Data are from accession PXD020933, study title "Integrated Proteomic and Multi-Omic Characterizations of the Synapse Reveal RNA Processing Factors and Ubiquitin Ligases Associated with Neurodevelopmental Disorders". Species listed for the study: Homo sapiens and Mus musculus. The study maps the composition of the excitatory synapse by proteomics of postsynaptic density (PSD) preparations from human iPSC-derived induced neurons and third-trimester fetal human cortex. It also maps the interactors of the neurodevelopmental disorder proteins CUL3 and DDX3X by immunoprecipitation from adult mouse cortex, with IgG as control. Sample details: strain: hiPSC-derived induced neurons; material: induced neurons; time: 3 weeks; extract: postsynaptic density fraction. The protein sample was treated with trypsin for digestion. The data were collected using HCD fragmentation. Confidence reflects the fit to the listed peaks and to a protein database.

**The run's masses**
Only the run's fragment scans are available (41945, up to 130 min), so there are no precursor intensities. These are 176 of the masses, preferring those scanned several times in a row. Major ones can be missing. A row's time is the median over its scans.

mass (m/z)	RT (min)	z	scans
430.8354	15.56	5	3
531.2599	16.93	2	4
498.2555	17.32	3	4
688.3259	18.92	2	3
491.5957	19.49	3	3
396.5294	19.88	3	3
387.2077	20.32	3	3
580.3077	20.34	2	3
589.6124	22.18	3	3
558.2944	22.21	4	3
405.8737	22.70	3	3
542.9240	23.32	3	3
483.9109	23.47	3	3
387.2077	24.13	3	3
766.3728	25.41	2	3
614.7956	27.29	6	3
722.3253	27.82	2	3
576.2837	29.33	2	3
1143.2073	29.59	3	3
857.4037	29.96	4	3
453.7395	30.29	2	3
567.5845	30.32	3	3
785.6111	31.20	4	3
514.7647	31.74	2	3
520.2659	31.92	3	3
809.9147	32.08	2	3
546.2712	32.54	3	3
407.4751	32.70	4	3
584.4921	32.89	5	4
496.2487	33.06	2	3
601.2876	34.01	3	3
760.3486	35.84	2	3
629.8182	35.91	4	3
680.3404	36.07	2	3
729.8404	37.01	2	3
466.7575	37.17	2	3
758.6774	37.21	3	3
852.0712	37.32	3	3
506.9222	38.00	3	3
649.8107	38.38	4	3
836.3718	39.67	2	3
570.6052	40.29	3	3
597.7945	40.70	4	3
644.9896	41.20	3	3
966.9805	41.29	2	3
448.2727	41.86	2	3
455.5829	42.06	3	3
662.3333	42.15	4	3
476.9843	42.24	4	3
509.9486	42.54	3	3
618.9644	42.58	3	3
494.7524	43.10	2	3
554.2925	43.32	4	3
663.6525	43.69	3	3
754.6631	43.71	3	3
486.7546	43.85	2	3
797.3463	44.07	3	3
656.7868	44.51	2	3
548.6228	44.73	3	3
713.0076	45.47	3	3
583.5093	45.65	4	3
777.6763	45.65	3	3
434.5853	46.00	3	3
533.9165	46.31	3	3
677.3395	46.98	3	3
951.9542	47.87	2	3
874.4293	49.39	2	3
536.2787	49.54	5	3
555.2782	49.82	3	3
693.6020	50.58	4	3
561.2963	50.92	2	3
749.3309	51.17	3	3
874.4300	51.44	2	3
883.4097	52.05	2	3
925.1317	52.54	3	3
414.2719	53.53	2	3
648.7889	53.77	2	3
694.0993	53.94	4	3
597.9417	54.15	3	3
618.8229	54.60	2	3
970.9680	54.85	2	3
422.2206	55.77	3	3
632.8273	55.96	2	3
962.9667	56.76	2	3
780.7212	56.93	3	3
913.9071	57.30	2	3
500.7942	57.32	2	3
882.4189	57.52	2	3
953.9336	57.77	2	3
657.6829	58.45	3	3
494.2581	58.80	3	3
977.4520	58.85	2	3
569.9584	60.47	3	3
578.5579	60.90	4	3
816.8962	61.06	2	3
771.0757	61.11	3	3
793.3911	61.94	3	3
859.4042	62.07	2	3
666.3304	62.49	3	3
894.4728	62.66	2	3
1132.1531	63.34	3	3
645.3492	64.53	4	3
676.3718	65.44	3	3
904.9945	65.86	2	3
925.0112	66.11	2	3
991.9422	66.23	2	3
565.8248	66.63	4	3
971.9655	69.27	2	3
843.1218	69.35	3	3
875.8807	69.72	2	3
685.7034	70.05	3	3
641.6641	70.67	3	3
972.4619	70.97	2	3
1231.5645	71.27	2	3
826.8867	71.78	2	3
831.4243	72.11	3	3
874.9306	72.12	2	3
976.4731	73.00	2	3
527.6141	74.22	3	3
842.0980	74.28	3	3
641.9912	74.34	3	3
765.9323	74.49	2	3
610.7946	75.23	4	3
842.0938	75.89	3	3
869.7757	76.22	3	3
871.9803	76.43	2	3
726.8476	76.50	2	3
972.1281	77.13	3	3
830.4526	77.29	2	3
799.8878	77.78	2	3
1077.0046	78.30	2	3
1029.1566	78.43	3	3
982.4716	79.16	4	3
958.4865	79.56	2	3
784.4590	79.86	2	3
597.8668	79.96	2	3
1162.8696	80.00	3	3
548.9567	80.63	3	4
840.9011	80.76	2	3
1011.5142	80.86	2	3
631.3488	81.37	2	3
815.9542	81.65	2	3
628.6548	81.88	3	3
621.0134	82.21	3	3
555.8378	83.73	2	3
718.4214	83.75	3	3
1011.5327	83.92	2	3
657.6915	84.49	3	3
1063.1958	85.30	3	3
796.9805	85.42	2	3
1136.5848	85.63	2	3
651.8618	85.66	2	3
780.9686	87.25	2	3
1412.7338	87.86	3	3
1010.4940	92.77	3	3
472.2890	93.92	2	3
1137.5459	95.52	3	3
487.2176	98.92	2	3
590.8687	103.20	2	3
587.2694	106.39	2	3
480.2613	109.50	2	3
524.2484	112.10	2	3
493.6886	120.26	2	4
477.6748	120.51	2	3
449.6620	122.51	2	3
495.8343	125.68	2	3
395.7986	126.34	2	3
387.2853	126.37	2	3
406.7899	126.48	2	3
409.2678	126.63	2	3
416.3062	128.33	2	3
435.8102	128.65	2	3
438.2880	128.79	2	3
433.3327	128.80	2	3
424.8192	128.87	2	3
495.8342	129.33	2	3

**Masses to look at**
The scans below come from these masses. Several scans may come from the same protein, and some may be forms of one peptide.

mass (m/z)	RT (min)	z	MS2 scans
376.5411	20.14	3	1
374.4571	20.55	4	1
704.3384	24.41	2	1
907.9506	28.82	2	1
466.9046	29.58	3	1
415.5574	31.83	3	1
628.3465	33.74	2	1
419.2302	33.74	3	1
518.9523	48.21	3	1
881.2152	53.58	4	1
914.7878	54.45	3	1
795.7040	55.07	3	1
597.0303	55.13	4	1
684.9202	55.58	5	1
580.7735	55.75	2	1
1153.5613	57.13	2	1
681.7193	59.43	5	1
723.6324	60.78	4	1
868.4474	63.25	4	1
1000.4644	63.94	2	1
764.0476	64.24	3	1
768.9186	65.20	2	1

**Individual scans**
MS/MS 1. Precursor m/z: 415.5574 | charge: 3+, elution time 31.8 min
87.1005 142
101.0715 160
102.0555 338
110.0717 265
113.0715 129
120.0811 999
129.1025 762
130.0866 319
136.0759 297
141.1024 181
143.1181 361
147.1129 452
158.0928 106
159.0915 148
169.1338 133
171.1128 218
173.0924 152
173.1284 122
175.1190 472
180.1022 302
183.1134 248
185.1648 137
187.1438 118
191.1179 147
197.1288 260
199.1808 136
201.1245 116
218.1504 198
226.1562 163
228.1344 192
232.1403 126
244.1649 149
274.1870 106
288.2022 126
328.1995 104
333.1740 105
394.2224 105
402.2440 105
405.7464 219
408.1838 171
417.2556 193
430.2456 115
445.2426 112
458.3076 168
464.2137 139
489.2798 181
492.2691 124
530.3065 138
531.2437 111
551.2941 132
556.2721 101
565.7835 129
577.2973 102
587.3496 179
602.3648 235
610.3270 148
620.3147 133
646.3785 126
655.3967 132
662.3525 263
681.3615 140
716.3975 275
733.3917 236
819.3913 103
Match: LM[Oxidation]AEGAPKWPK picked at isotope +1 (fairly confident)
From: Neural cell adhesion molecule L1 (L1CAM, P32004)
Peak labels: 102.0555 (E immonium), 129.1025 (y(1)-H2O), 130.0866 (y(1)-NH3), 147.1129 (y(1)), 159.0915 (W immonium), 197.1288 (b(2)-CH4SO), 226.1562 (y(2)-H2O), 244.1649 (y(2)), 328.1995 (y(5)^2), 430.2456 (y(3)), 492.2691 (y(9)^2), 565.7835 (y(10)^2), 655.3967 (y(5))

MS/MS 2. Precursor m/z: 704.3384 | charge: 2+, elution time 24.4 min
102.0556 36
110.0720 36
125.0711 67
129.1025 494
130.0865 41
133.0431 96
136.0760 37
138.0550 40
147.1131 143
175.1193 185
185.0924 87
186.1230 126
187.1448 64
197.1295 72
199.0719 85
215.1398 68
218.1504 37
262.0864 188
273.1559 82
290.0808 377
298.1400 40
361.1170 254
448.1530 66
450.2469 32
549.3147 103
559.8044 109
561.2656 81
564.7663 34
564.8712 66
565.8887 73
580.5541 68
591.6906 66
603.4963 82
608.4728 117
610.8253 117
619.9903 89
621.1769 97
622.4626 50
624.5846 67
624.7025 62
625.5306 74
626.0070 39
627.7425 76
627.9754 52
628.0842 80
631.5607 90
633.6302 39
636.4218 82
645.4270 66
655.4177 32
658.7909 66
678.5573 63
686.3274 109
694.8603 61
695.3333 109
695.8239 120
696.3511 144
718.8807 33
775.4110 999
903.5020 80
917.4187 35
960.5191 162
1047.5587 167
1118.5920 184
Match: C[Carbamidomethyl]EASGKPEVQFR (confident)
From: Neural cell adhesion molecule L1 (L1CAM, P32004)
Peak labels: 102.0556 (E immonium), 133.0431 (a(1)), 175.1193 (y(1)), 186.1230 (int(GK)), 262.0864 (a(2)), 273.1559 (int(SGK)), 290.0808 (b(2)), 361.1170 (b(3)), 448.1530 (b(4)), 450.2469 (y(3)), 549.3147 (y(4)), 559.8044 (y(10)^2), 695.3333 (parent-H2O^2), 695.8239 (parent-NH3^2), 775.4110 (y(6)), 903.5020 (y(7)), 960.5191 (y(8)), 1047.5587 (y(9)), 1118.5920 (y(10))

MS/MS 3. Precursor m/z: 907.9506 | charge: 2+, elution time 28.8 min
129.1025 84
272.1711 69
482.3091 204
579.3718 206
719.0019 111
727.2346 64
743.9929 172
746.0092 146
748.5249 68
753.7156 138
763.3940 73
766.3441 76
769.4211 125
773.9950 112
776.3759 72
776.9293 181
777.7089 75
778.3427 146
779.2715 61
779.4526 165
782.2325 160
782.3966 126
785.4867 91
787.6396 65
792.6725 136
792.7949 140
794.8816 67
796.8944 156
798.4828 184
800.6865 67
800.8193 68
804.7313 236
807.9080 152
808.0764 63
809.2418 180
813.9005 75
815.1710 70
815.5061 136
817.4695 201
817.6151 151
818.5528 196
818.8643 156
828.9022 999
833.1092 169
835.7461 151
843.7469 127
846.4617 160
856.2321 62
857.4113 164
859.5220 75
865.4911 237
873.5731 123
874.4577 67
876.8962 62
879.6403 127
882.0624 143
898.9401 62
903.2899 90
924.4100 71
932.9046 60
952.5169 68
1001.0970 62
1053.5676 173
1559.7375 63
Match: TPSSSSSQTSPASQPLPR (fairly confident)
From: Adenomatous polyposis coli protein 2 (APC2, O95996)
Peak labels: 272.1711 (y(2)), 482.3091 (y(4)), 857.4113 (y(17)^2), 865.4911 (y(8)), 898.9401 (parent-H2O^2), 952.5169 (y(9)), 1053.5676 (y(10))

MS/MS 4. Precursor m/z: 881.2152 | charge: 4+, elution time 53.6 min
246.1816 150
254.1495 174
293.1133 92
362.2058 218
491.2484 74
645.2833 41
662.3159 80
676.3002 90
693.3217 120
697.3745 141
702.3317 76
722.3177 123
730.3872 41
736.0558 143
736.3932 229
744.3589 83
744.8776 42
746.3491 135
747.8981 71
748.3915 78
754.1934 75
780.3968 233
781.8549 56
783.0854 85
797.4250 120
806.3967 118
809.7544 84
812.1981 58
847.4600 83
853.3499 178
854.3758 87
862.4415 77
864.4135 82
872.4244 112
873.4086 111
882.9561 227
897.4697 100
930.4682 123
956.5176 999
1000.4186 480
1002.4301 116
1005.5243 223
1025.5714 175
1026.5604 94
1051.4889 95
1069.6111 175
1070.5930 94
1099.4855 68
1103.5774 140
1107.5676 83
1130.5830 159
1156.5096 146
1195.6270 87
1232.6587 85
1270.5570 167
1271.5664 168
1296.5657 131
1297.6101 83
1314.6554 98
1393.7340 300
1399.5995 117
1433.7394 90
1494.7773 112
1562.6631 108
Match: VTAINKYGPGEPSPVSETVVTPEAAPEKNPVDVK picked at isotope +2 (fairly confident)
From: Neural cell adhesion molecule L1 (L1CAM, P32004)
Peak labels: 246.1816 (y(2)), 254.1495 (b(3)-H2O), 697.3745 (y(13)^2), 736.0558 (y(21)^3), 736.3932 (y(21)^3 isotope), 747.8981 (y(14)^2), 797.4250 (y(15)^2), 847.4600 (b(8)), 1005.5243 (y(19)^2), 1025.5714 (y(9)), 1103.5774 (y(21)^2), 1130.5830 (b(11)), 1195.6270 (y(23)^2), 1314.6554 (b(13)), 1393.7340 (y(13)), 1494.7773 (y(14))

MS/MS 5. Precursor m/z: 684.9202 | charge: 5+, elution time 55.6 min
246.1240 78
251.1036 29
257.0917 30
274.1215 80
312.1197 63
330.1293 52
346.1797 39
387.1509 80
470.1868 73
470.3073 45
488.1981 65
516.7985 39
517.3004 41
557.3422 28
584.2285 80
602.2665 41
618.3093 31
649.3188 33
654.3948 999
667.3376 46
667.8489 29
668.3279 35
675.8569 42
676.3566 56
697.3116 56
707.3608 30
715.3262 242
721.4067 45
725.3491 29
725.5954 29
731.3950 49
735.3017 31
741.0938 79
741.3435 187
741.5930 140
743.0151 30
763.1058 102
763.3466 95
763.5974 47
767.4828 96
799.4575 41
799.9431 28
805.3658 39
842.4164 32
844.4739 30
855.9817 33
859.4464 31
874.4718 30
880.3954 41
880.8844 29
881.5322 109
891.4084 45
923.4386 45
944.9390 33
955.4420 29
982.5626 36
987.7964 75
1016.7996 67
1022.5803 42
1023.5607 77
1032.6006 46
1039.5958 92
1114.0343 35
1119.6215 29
Match: VSWSPAEDHNAPIEKYDIEFEDKEM[Oxidation]APEK (tentative)
From: Neural cell adhesion molecule L1 (L1CAM, P32004), if the peptide is right
Peak labels: 741.3435 (y(12)^2), 743.0151 (y(18)^3), 880.3954 (y(14)^2), 955.4420 (y(24)^3), 987.7964 (y(25)^3), 1016.7996 (b(26)^3), 1114.0343 (y(18)^2)

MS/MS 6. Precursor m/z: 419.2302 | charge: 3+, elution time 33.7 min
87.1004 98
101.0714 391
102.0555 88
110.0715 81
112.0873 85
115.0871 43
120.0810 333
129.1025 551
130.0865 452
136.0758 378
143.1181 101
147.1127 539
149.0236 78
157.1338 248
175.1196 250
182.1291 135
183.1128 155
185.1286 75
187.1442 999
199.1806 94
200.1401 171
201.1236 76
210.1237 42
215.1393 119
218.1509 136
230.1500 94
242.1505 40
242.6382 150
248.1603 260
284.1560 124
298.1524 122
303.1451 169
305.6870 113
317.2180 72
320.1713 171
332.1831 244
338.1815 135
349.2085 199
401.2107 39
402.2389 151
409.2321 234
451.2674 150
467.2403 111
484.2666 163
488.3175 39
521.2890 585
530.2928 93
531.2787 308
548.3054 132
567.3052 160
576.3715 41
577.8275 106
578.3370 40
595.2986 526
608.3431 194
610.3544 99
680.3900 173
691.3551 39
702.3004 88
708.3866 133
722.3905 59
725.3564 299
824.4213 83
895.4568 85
Match: YRFQLQATTK (confident)
From: Neural cell adhesion molecule L1 (L1CAM, P32004)
Peak labels: 101.0714 (Q immonium), 112.0873 (R-NH3 immonium), 120.0810 (F immonium), 129.1025 (y(1)-H2O), 130.0865 (y(1)-NH3), 136.0758 (Y immonium), 147.1127 (y(1)), 230.1500 (y(2)-H2O), 248.1603 (y(2)), 298.1524 (b(4)^2), 303.1451 (b(2)-NH3), 320.1713 (b(2)), 332.1831 (y(3)-NH3), 349.2085 (y(3)), 402.2389 (y(4)-H2O), 467.2403 (b(3)), 530.2928 (y(5)-H2O), 531.2787 (y(5)-NH3), 548.3054 (y(5)), 567.3052 (a(4)), 595.2986 (b(4)), 680.3900 (a(5)), 691.3551 (b(5)-NH3), 708.3866 (b(5))

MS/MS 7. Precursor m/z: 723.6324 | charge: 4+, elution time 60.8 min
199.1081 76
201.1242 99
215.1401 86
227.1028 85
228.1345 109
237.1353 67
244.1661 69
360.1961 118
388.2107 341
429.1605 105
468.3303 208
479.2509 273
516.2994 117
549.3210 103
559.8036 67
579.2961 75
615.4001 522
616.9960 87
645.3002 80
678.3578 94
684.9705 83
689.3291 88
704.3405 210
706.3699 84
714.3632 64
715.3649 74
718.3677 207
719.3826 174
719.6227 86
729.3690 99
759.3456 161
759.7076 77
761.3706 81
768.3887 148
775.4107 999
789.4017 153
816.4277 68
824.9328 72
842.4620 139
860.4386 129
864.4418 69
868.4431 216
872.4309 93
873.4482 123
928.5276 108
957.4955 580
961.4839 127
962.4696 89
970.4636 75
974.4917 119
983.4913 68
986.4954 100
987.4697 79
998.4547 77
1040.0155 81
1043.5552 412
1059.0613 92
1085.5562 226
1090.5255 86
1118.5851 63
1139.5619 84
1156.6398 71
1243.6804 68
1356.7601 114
Relative to scan 2, the neutral mass is about 1483.84 Da heavier. The peaks in common include that scan's y(4), y(6), y(10) and y(10)^2.
Match: RLVVFPTDDISLKC[Carbamidomethyl]EASGKPEVQFR (confident)
From: Neural cell adhesion molecule L1 (L1CAM, P32004)
Peak labels: 199.1081 (int(PT)), 201.1242 (int(IS)), 227.1028 (int(PE)), 228.1345 (int(VQ)), 388.2107 (y(6)^2), 429.1605 (int(PTDD)), 468.3303 (b(4)), 549.3210 (y(4)), 559.8036 (y(10)^2), 579.2961 (y(15)^3), 615.4001 (b(5)), 616.9960 (y(16)^3), 678.3578 (y(5)), 704.3405 (y(12)^2), 706.3699 (b(19)^3), 719.3826 (parent-NH3^4), 759.7076 (y(20)^3), 768.3887 (y(13)^2), 775.4107 (y(6)), 816.4277 (y(14)-NH3^2), 824.9328 (y(14)^2), 868.4431 (y(15)^2), 928.5276 (b(8)), 957.4955 (b(17)-H2O^2), 986.4954 (b(18)-NH3^2), 1040.0155 (y(18)^2), 1043.5552 (b(9)), 1059.0613 (b(19)^2), 1090.5255 (y(19)^2), 1118.5851 (y(10)), 1156.6398 (b(10)), 1243.6804 (b(11)), 1356.7601 (b(12))

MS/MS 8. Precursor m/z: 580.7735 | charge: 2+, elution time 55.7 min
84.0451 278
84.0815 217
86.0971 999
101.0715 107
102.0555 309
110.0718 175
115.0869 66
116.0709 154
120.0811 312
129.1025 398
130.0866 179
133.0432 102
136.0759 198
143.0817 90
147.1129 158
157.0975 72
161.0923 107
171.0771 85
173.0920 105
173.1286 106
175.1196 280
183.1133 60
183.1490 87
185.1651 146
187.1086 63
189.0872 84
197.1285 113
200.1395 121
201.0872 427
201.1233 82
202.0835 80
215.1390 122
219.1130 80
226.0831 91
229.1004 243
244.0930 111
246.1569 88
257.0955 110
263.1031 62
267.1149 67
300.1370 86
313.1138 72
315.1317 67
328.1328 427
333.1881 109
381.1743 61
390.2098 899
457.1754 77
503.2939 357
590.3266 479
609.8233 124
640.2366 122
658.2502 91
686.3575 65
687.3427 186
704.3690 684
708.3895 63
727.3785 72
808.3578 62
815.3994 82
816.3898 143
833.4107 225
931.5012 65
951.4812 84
Match: C[Pyro-carbamidomethyl]LAENSLGSAR (leaning)
From: Neural cell adhesion molecule L1 (L1CAM, P32004), if the peptide is right
Peak labels: 84.0451 (E-H2O immonium), 86.0971 (L/I immonium), 102.0555 (E immonium), 173.0920 (int(AE-CO)), 173.1286 (int(SL-CO)), 175.1196 (y(1)), 183.1133 (int(SL-H2O)), 201.0872 (int(AE)), 201.1233 (int(SL)), 202.0835 (int(NS)), 226.0831 (int(EN-H2O)), 229.1004 (a(2)), 244.0930 (int(EN)), 246.1569 (y(2)), 257.0955 (b(2)), 300.1370 (a(3)), 315.1317 (int(AEN)), 328.1328 (b(3)), 333.1881 (y(3)), 390.2098 (y(4)), 457.1754 (b(4)), 503.2939 (y(5)), 590.3266 (y(6)), 640.2366 (b(6)-H2O), 658.2502 (b(6)), 686.3575 (y(7)-H2O), 687.3427 (y(7)-NH3), 704.3690 (y(7)), 815.3994 (y(8)-H2O), 816.3898 (y(8)-NH3), 833.4107 (y(8))

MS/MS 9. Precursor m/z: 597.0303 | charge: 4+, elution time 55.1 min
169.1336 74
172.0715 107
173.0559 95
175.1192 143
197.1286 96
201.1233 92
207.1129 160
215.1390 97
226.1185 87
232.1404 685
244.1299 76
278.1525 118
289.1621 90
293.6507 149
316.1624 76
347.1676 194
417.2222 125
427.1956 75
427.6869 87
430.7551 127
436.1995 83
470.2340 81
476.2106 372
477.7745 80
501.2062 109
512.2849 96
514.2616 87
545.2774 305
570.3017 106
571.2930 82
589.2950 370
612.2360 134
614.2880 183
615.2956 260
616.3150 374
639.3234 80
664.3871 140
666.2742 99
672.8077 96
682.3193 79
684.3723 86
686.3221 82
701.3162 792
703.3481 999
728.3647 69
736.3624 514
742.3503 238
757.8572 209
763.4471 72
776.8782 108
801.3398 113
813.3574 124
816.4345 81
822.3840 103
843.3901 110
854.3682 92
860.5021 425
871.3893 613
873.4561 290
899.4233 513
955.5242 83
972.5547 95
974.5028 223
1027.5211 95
Match: GDGRDLQELGDSDKYFIEDGR (confident)
From: Neural cell adhesion molecule L1 (L1CAM, P32004)
Peak labels: 173.0559 (b(2)), 175.1192 (y(1)), 232.1404 (y(2)), 244.1299 (int(DK)), 347.1676 (y(3)), 427.1956 (b(8)-H2O^2), 427.6869 (b(8)-NH3^2), 436.1995 (b(8)^2), 476.2106 (y(4)), 501.2062 (b(5)), 514.2616 (y(8)^2), 589.2950 (y(5)), 614.2880 (b(6)), 615.2956 (y(10)^2), 672.8077 (y(11)^2), 701.3162 (y(12)^2), 736.3624 (y(6)), 742.3503 (b(7)), 757.8572 (y(13)^2), 822.3840 (y(14)^2), 854.3682 (b(8)-NH3), 871.3893 (b(8)), 899.4233 (y(7)), 1027.5211 (y(8))

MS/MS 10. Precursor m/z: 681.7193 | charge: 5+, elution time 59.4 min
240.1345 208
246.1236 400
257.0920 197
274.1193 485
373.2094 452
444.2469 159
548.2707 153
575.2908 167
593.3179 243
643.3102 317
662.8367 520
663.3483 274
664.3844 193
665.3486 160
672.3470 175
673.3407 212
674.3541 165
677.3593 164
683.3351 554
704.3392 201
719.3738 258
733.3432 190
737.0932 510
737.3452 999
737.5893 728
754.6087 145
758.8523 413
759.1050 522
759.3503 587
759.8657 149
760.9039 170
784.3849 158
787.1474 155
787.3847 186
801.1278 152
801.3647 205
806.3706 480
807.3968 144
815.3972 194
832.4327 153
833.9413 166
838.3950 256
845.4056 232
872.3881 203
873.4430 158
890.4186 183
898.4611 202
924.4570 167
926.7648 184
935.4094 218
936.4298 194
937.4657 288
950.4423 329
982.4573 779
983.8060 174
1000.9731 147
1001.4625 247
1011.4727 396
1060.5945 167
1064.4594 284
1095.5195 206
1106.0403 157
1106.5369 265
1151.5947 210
Match: VSWSPAEDHNAPIEKYDIEFEDKEMAPEK (fairly confident)
From: Neural cell adhesion molecule L1 (L1CAM, P32004)
Peak labels: 373.2094 (y(3)), 444.2469 (y(4)), 575.2908 (y(5)), 704.3392 (y(6)), 733.3432 (y(12)^2), 758.8523 (b(14)-NH3^2), 759.3503 (b(14)-NH3^2 isotope), 815.3972 (y(7)-NH3), 832.4327 (y(7)), 872.3881 (b(8)), 936.4298 (y(15)^2), 982.4573 (y(25)^3), 1000.9731 (y(16)^2), 1011.4727 (b(26)^3), 1106.0403 (y(18)^2), 1106.5369 (y(18)^2 isotope)

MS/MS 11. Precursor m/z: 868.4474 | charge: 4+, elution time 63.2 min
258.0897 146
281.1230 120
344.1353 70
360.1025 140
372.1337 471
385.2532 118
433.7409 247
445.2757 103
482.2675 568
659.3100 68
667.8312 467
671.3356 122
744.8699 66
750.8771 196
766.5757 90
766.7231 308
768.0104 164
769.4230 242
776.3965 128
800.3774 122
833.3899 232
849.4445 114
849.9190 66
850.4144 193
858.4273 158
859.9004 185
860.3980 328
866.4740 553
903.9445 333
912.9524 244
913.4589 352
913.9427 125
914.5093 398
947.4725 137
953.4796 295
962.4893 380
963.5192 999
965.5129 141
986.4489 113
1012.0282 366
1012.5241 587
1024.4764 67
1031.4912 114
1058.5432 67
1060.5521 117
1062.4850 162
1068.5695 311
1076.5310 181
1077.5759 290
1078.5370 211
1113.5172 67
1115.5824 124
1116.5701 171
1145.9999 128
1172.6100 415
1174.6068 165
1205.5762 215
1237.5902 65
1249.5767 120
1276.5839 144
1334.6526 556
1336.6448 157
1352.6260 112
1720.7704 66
Match: WPKETVKPVEVEEGESVVLPC[Carbamidomethyl]NPPPSAEPLR picked at isotope +1 (fairly confident)
From: Neural cell adhesion molecule L1 (L1CAM, P32004)
Peak labels: 258.0897 (int(PC[Carbamidomethyl])), 372.1337 (int(PC[Carbamidomethyl]N)), 385.2532 (y(3)), 433.7409 (y(8)^2), 482.2675 (y(9)^2), 659.3100 (y(12)-NH3^2), 667.8312 (y(12)^2), 769.4230 (y(7)), 776.3965 (b(13)^2), 849.4445 (y(8)-NH3), 858.4273 (y(16)-NH3^2), 866.4740 (y(8)), 903.9445 (b(16)-H2O^2), 912.9524 (b(16)^2), 913.4589 (b(16)^2 isotope), 953.4796 (b(17)-H2O^2), 962.4893 (b(17)^2), 963.5192 (y(9)), 1012.0282 (b(18)^2), 1012.5241 (b(18)^2 isotope), 1060.5521 (y(10)-NH3), 1068.5695 (b(19)^2), 1077.5759 (y(10)), 1237.5902 (y(11)), 1334.6526 (y(12))

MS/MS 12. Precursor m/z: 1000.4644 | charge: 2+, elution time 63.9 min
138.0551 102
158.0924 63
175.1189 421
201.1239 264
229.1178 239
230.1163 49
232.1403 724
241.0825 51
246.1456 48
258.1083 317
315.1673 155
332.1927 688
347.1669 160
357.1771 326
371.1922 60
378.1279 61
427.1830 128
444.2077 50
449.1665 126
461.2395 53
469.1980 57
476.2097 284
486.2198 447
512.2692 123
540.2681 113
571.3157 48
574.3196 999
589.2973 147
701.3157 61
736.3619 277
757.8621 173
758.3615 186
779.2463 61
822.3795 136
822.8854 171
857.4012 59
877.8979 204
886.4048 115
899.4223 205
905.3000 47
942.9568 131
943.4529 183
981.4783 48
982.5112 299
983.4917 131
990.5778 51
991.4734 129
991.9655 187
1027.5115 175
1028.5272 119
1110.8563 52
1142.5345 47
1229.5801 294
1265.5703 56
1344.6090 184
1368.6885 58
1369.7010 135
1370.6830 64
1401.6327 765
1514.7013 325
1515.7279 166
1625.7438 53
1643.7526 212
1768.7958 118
Against scan 9, this peptide measures about 385.18 Da lighter. Recurring here: that scan's y(4), y(5), y(6), y(7), y(8), y(12)^2, y(13)^2 and y(14)^2. Shifted by that mass: that scan's b(7) to 357.1771 (b(3) here), b(8) to 486.2198 (b(4) here).
Match: DLQELGDSDKYFIEDGR (confident)
From: Neural cell adhesion molecule L1 (L1CAM, P32004)
Peak labels: 158.0924 (y(1)-NH3), 175.1189 (y(1)), 201.1239 (a(2)), 229.1178 (b(2)), 232.1403 (y(2)), 258.1083 (int(QE)), 347.1669 (y(3)), 357.1771 (b(3)), 371.1922 (int(LQE)), 469.1980 (b(4)-NH3), 476.2097 (y(4)), 486.2198 (b(4)), 589.2973 (y(5)), 701.3157 (y(12)^2), 736.3619 (y(6)), 757.8621 (y(13)^2), 758.3615 (y(13)^2 isotope), 822.3795 (y(14)^2), 822.8854 (y(14)^2 isotope), 877.8979 (y(15)-NH3^2), 886.4048 (y(15)^2), 899.4223 (y(7)), 942.9568 (y(16)^2), 943.4529 (y(16)^2 isotope), 991.4734 (parent-H2O^2), 991.9655 (parent-NH3^2), 1027.5115 (y(8)), 1142.5345 (y(9)), 1229.5801 (y(10)), 1344.6090 (y(11)), 1401.6327 (y(12)), 1514.7013 (y(13)), 1625.7438 (y(14)-H2O), 1643.7526 (y(14)), 1768.7958 (b(15))

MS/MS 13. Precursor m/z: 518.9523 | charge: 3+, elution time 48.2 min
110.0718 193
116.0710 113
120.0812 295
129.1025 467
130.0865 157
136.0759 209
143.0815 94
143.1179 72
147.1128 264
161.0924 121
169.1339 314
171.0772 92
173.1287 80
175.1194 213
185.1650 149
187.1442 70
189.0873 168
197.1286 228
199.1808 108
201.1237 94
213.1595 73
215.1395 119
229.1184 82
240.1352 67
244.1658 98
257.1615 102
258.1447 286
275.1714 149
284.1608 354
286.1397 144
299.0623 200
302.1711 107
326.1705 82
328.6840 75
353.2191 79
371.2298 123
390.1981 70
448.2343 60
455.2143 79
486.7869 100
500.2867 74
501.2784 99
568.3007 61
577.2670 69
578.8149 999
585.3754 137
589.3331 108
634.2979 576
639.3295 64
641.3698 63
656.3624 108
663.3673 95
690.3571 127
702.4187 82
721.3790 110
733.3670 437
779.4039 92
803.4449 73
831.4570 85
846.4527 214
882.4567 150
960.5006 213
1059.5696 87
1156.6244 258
Match: IN[Deamidated]GIPVEELAKDQK (confident)
From: Neural cell adhesion molecule L1 (L1CAM, P32004)
Peak labels: 129.1025 (y(1)-H2O), 130.0865 (y(1)-NH3), 147.1128 (y(1)), 201.1237 (a(2)), 229.1184 (b(2)), 257.1615 (y(2)-H2O), 258.1447 (a(3)), 275.1714 (y(2)), 286.1397 (b(3)), 326.1705 (int(PVE)), 390.1981 (y(3)), 455.2143 (int(PVEE)), 500.2867 (y(4)-H2O), 568.3007 (int(PVEEL)), 578.8149 (y(10)^2), 589.3331 (y(5)), 702.4187 (y(6)), 721.3790 (y(13)^2), 831.4570 (y(7)), 960.5006 (y(8)), 1059.5696 (y(9)), 1156.6244 (y(10))

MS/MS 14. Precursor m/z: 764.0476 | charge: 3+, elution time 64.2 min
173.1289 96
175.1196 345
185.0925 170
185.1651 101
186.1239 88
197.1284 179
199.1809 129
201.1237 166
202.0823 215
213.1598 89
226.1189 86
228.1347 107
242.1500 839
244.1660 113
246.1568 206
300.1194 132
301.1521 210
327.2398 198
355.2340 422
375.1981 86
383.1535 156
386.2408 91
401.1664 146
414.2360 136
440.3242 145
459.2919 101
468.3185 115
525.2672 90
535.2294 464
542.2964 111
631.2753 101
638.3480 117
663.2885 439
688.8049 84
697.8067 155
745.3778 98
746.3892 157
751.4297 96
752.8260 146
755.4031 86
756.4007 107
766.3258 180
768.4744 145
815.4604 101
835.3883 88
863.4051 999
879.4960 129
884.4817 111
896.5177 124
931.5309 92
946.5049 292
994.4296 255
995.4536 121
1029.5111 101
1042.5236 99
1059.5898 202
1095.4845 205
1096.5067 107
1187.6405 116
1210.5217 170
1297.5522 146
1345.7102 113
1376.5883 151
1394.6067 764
Match: GALILSNVQPSDTMVTQC[Carbamidomethyl]EAR (confident)
From: Neural cell adhesion molecule L1 (L1CAM, P32004)
Peak labels: 173.1289 (int(LS-CO)), 175.1196 (y(1)), 185.0925 (int(PS)), 201.1237 (int(LS)), 202.0823 (int(SN)), 226.1189 (int(QP)), 228.1347 (int(VQ)), 242.1500 (b(3)), 246.1568 (y(2)), 300.1194 (int(PSD)), 301.1521 (int(SNV)), 327.2398 (a(4)), 355.2340 (b(4)), 375.1981 (y(3)), 401.1664 (int(PSDT)), 414.2360 (int(LSNV)), 440.3242 (a(5)), 468.3185 (b(5)), 535.2294 (y(4)), 631.2753 (int(PSDTMV)), 663.2885 (y(5)), 688.8049 (y(12)-H2O^2), 697.8067 (y(12)^2), 751.4297 (b(8)-NH3), 752.8260 (y(13)-H2O^2), 863.4051 (y(7)), 879.4960 (b(9)-NH3), 896.5177 (b(9)), 1095.4845 (y(9)), 1210.5217 (y(10)), 1297.5522 (y(11)), 1376.5883 (y(12)-H2O), 1394.6067 (y(12))

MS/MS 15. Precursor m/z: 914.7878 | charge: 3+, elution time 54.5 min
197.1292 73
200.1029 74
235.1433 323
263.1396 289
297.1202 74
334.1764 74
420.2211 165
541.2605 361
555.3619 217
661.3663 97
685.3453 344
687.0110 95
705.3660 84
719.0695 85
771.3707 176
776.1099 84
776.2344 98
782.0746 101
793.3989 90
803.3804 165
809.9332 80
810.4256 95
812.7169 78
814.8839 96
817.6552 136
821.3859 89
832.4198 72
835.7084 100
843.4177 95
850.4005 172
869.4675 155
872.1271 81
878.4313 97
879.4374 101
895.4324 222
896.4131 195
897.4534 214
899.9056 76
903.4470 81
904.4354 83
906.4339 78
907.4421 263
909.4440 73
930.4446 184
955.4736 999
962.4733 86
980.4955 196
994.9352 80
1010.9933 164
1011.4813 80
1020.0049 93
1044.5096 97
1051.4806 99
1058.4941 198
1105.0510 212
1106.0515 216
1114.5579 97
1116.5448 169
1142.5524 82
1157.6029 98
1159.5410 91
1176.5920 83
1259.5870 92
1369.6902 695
Match: YVAQAGLEPLASGDPSASASHAAGITGSR picked at isotope +1 (fairly confident)
From: Ubiquitin carboxyl-terminal hydrolase 19 (USP19, O94966)
Peak labels: 200.1029 (int(AQ)), 235.1433 (a(2)), 263.1396 (b(2)), 334.1764 (b(3)), 420.2211 (y(4)), 541.2605 (int(PLASGD)), 661.3663 (y(7)), 685.3453 (y(15)^2), 771.3707 (y(17)^2), 814.8839 (y(18)^2), 832.4198 (b(8)), 850.4005 (y(19)^2), 869.4675 (y(9)), 955.4736 (y(21)^2), 1010.9933 (y(22)-H2O^2), 1011.4813 (y(22)-NH3^2), 1020.0049 (y(22)^2), 1105.0510 (b(24)^2), 1114.5579 (y(12)), 1369.6902 (y(15))

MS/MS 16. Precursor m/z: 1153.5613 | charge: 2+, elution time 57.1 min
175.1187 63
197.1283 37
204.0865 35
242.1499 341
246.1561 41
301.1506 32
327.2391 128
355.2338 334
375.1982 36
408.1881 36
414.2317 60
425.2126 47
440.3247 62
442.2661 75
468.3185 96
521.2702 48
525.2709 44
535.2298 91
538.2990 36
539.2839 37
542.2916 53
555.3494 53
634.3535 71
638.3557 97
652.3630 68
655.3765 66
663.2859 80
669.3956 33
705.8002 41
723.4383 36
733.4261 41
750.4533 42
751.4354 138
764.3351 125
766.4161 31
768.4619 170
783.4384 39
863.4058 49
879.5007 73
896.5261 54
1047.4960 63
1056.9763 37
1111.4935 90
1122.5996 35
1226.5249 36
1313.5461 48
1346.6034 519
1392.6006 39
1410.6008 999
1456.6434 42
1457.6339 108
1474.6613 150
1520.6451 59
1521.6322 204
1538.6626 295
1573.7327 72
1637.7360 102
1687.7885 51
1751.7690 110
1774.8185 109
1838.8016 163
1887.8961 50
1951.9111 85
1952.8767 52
Compared with scan 14, this peptide measures about 15.99 Da heavier. The peaks in common include scan 14's b(5), b(9), y(1), y(2), y(3), y(4), y(5) and y(7). Moved by the same mass, divided by the ion's charge: that scan's y(9) to 1111.4935, y(10) to 1226.5249, y(11) to 1313.5461, y(12) to 1410.6008, y(12)^2 to 705.8002.
Match: GALILSNVQPSDTM[Oxidation]VTQC[Carbamidomethyl]EAR (confident)
From: Neural cell adhesion molecule L1 (L1CAM, P32004)
Peak labels: 175.1187 (y(1)), 242.1499 (b(3)), 246.1561 (y(2)), 301.1506 (int(SNV)), 327.2391 (a(4)), 355.2338 (b(4)), 375.1982 (y(3)), 414.2317 (int(LSNV)), 440.3247 (a(5)), 468.3185 (b(5)), 535.2298 (y(4)), 555.3494 (b(6)), 652.3630 (b(7)-NH3), 663.2859 (y(5)), 669.3956 (b(7)), 705.8002 (y(12)^2), 750.4533 (b(8)-H2O), 751.4354 (b(8)-NH3), 764.3351 (y(6)), 768.4619 (b(8)), 863.4058 (y(7)), 879.5007 (b(9)-NH3), 896.5261 (b(9)), 1047.4960 (y(9)-CH4SO), 1111.4935 (y(9)), 1226.5249 (y(10)), 1313.5461 (y(11)), 1346.6034 (y(12)-CH4SO), 1392.6006 (y(12)-H2O), 1410.6008 (y(12)), 1474.6613 (y(13)-CH4SO), 1520.6451 (y(13)-H2O), 1521.6322 (y(13)-NH3), 1538.6626 (y(13)), 1573.7327 (y(14)-CH4SO), 1637.7360 (y(14)), 1751.7690 (y(15)), 1838.8016 (y(16)), 1887.8961 (y(17)-CH4SO)

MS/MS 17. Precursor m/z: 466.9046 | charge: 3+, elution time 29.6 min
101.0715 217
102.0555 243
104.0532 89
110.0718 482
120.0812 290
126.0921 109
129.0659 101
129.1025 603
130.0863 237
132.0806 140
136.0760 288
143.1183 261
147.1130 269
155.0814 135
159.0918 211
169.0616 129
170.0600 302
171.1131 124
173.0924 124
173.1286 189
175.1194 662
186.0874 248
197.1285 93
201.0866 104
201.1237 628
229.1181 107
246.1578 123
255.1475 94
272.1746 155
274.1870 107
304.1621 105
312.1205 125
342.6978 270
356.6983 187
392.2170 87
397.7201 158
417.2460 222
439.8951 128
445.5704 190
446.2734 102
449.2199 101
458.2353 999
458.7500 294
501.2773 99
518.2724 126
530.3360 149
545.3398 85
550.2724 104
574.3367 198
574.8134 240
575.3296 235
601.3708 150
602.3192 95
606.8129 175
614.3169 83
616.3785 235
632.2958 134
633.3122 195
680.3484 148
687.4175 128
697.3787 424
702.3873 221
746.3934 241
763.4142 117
Match: WLRPSGPM[Oxidation]PADR (confident)
From: Neural cell adhesion molecule L1 (L1CAM, P32004)
Peak labels: 104.0532 (M immonium), 159.0918 (W immonium), 175.1194 (y(1)), 272.1746 (a(2)), 397.7201 (b(7)^2), 445.5704 (parent-CH4SO^3), 458.2353 (y(4)), 518.2724 (y(10)-CH4SO^2), 550.2724 (y(10)^2), 574.8134 (y(11)-CH4SO^2), 606.8129 (y(11)^2), 680.3484 (b(6)-NH3), 697.3787 (b(6))

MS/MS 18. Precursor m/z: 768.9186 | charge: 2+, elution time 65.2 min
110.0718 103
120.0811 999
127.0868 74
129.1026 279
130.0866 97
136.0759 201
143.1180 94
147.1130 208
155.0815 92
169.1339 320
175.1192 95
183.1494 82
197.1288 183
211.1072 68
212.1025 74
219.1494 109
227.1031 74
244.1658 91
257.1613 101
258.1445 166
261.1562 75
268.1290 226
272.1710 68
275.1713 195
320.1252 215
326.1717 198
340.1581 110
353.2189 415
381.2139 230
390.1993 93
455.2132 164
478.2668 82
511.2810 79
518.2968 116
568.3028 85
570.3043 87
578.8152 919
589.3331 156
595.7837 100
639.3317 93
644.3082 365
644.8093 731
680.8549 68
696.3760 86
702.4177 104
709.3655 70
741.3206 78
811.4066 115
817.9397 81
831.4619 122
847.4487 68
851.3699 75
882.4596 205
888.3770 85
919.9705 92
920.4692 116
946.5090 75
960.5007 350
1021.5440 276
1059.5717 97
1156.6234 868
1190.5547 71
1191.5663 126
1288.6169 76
Against scan 13, the neutral mass is about 18.01 Da lighter. Recurring here: that scan's y(3), y(5), y(6), y(7), y(8), y(9), y(10) and y(10)^2. Shifted by that mass: scan 13's b(2) to 211.1072, b(3) to 268.1290.
Match: IN[Ammonia-loss]GIPVEELAKDQK (leaning)
From: Neural cell adhesion molecule L1 (L1CAM, P32004), if the peptide is right
Peak labels: 129.1026 (y(1)-H2O), 130.0866 (y(1)-NH3), 147.1130 (y(1)), 211.1072 (b(2)), 257.1613 (y(2)-H2O), 258.1445 (y(2)-NH3), 268.1290 (b(3)), 275.1713 (y(2)), 326.1717 (int(PVE)), 353.2189 (a(4)), 381.2139 (b(4)), 390.1993 (y(3)), 455.2132 (int(PVEE)), 478.2668 (b(5)), 518.2968 (y(4)), 568.3028 (int(PVEEL)), 570.3043 (y(10)-NH3^2), 578.8152 (y(10)^2), 589.3331 (y(5)), 639.3317 (int(PVEELA)), 702.4177 (y(6)), 831.4619 (y(7)), 960.5007 (y(8)), 1059.5717 (y(9)), 1156.6234 (y(10))

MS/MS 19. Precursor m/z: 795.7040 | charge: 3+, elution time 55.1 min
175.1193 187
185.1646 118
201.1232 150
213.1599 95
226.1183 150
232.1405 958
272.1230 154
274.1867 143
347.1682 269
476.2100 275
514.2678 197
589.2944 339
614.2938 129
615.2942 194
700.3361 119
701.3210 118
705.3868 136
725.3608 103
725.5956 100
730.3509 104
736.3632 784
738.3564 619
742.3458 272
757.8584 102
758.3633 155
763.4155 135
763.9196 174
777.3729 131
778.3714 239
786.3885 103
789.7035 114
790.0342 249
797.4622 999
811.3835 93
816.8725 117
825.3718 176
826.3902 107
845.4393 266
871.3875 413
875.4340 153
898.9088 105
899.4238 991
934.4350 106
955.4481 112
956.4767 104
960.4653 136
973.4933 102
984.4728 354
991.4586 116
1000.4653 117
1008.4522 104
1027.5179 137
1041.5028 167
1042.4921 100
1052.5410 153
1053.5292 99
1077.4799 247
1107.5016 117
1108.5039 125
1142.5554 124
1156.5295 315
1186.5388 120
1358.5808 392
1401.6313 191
Same neutral mass as scan 9, at another charge and at about the same time. Shared peaks include scan 9's y(5), y(6), y(7), y(8), y(8)^2, y(10)^2, y(12)^2 and y(13)^2.
Match: GDGRDLQELGDSDKYFIEDGR (confident)
From: Neural cell adhesion molecule L1 (L1CAM, P32004)
Peak labels: 175.1193 (y(1)), 232.1405 (y(2)), 347.1682 (y(3)), 476.2100 (y(4)), 514.2678 (y(8)^2), 589.2944 (y(5)), 614.2938 (b(6)), 615.2942 (y(10)^2), 701.3210 (y(12)^2), 736.3632 (y(6)), 738.3564 (y(19)^3), 742.3458 (b(7)), 757.8584 (y(13)^2), 758.3633 (y(13)^2 isotope), 789.7035 (parent-H2O^3), 790.0342 (parent-NH3^3), 816.8725 (b(15)-NH3^2), 825.3718 (b(15)^2), 871.3875 (b(8)), 898.9088 (b(16)^2), 899.4238 (y(7)), 934.4350 (y(16)-NH3^2), 955.4481 (b(17)^2), 956.4767 (a(9)), 984.4728 (b(9)), 991.4586 (y(17)-H2O^2), 1000.4653 (y(17)^2), 1027.5179 (y(8)), 1041.5028 (b(10)), 1077.4799 (b(19)^2), 1142.5554 (y(9)), 1156.5295 (b(11)), 1358.5808 (b(13)), 1401.6313 (y(12))

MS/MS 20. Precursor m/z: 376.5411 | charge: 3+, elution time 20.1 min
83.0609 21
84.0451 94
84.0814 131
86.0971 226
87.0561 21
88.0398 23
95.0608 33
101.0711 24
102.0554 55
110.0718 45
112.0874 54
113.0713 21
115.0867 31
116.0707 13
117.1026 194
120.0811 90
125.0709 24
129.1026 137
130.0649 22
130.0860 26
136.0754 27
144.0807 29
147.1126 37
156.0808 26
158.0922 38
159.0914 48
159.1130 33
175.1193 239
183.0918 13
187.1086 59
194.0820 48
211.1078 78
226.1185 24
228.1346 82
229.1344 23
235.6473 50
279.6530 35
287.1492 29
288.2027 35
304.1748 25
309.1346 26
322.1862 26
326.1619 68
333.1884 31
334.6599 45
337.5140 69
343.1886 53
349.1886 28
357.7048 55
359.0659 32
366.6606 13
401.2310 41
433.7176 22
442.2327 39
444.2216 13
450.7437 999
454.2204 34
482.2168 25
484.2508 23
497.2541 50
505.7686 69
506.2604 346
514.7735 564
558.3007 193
Match: VQWRPQGTR (confident)
From: Neural cell adhesion molecule L1 (L1CAM, P32004)
Peak labels: 84.0451 (Q-NH3 immonium), 101.0711 (Q immonium), 112.0874 (R-NH3 immonium), 158.0922 (y(1)-NH3), 159.0914 (W immonium), 175.1193 (y(1)), 211.1078 (b(2)-NH3), 226.1185 (int(PQ)), 228.1346 (b(2)), 279.6530 (y(5)^2), 333.1884 (y(3)), 343.1886 (int(WR)), 349.1886 (y(6)-NH3^2), 357.7048 (y(6)^2), 442.2327 (y(7)-NH3^2), 444.2216 (y(4)-NH3), 450.7437 (y(7)^2), 505.7686 (y(8)-H2O^2), 506.2604 (y(8)-NH3^2), 514.7735 (y(8)^2), 558.3007 (y(5))

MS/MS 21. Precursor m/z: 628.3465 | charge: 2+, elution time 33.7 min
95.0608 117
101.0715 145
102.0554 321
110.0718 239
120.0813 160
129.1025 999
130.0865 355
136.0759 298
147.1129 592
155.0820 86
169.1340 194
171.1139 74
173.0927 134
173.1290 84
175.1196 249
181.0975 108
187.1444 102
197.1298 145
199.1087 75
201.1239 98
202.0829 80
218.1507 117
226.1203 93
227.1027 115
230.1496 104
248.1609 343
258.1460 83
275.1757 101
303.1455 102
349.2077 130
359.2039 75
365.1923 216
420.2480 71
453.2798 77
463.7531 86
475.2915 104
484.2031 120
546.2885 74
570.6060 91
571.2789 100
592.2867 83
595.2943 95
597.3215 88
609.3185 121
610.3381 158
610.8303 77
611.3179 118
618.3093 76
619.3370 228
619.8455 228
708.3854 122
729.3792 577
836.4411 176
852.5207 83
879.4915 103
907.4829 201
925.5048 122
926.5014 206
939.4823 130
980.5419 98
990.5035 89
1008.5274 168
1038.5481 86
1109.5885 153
Same neutral mass as scan 6, in a different charge state and at about the same time. Recurring here: that scan's b(4), b(5), y(1), y(2) and y(3).
Match: YRFQLQATTK (confident)
From: Neural cell adhesion molecule L1 (L1CAM, P32004)
Peak labels: 101.0715 (Q immonium), 120.0813 (F immonium), 129.1025 (y(1)-H2O), 130.0865 (y(1)-NH3), 136.0759 (Y immonium), 147.1129 (y(1)), 230.1496 (y(2)-H2O), 248.1609 (y(2)), 303.1455 (b(2)-NH3), 349.2077 (y(3)), 420.2480 (y(4)), 546.2885 (b(9)-H2O^2), 595.2943 (b(4)), 619.3370 (parent-H2O^2), 708.3854 (b(5)), 836.4411 (b(6)), 907.4829 (b(7)), 990.5035 (b(8)-H2O), 1008.5274 (b(8)), 1109.5885 (b(9))

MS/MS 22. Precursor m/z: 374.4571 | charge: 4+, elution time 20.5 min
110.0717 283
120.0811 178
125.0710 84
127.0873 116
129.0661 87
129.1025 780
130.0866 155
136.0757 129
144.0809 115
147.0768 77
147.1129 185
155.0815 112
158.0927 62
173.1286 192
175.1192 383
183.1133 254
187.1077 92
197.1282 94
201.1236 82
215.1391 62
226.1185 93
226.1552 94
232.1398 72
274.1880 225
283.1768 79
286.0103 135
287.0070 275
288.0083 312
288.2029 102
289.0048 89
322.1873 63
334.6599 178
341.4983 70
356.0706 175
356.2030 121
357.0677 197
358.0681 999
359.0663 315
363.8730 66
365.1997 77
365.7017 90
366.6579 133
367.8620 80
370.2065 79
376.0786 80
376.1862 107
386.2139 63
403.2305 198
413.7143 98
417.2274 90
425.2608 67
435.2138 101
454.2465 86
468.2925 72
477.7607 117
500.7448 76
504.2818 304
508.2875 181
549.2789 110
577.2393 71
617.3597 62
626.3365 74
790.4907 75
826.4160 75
Match: QVEALKAENSHLR (fairly confident)
From: Adenomatous polyposis coli protein 2 (APC2, O95996)
Peak labels: 110.0717 (H immonium), 158.0927 (y(1)-NH3), 175.1192 (y(1)), 288.2029 (y(2)), 413.7143 (y(7)^2), 425.2608 (y(3)), 477.7607 (y(8)^2), 626.3365 (y(5)), 826.4160 (y(7))

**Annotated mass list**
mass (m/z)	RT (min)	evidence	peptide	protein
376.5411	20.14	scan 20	VQWRPQGTR	L1CAM
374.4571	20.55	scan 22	QVEALKAENSHLR	APC2
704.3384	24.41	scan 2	C[Carbamidomethyl]EASGKPEVQFR	L1CAM
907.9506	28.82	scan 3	TPSSSSSQTSPASQPLPR	APC2
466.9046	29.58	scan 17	WLRPSGPM[Oxidation]PADR	L1CAM
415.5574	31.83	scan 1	LM[Oxidation]AEGAPKWPK picked at isotope +1	L1CAM
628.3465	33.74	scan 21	YRFQLQATTK	L1CAM
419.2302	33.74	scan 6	YRFQLQATTK	L1CAM
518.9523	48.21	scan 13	IN[Deamidated]GIPVEELAKDQK	L1CAM
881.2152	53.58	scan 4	VTAINKYGPGEPSPVSETVVTPEAAPEKNPVDVK picked at isotope +2	L1CAM
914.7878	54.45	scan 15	YVAQAGLEPLASGDPSASASHAAGITGSR picked at isotope +1	USP19
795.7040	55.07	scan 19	GDGRDLQELGDSDKYFIEDGR	L1CAM
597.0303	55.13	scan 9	GDGRDLQELGDSDKYFIEDGR	L1CAM
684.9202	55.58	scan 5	VSWSPAEDHNAPIEKYDIEFEDKEM[Oxidation]APEK (uncertain)	L1CAM, if the peptide is right
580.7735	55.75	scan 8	C[Pyro-carbamidomethyl]LAENSLGSAR (uncertain)	L1CAM, if the peptide is right
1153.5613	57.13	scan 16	GALILSNVQPSDTM[Oxidation]VTQC[Carbamidomethyl]EAR	L1CAM
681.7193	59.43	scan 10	VSWSPAEDHNAPIEKYDIEFEDKEMAPEK	L1CAM
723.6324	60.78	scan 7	RLVVFPTDDISLKC[Carbamidomethyl]EASGKPEVQFR	L1CAM
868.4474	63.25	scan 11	WPKETVKPVEVEEGESVVLPC[Carbamidomethyl]NPPPSAEPLR picked at isotope +1	L1CAM
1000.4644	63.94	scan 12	DLQELGDSDKYFIEDGR	L1CAM
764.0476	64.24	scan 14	GALILSNVQPSDTMVTQC[Carbamidomethyl]EAR	L1CAM
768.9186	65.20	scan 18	IN[Ammonia-loss]GIPVEELAKDQK (uncertain)	L1CAM, if the peptide is right

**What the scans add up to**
- Scans 1, 2, 4, 6, 7, 9, 10, 11, 12, 13, 14, 16, 17, 19, 20 and 21: 13 peptides of Neural cell adhesion molecule L1 (L1CAM, P32004). These scans cover residues 44-68, 130-168, 276-287, 368-381, 387-407, 555-575, 633-661, 689-722, 752-760 and 989-998 of its 1257 residues. Scans 5, 8 and 18 may belong here too.
- Scans 3 and 22: 2 peptides of Adenomatous polyposis coli protein 2 (APC2, O95996). These scans cover residues 14-26 and 1871-1888 of its 2303 residues.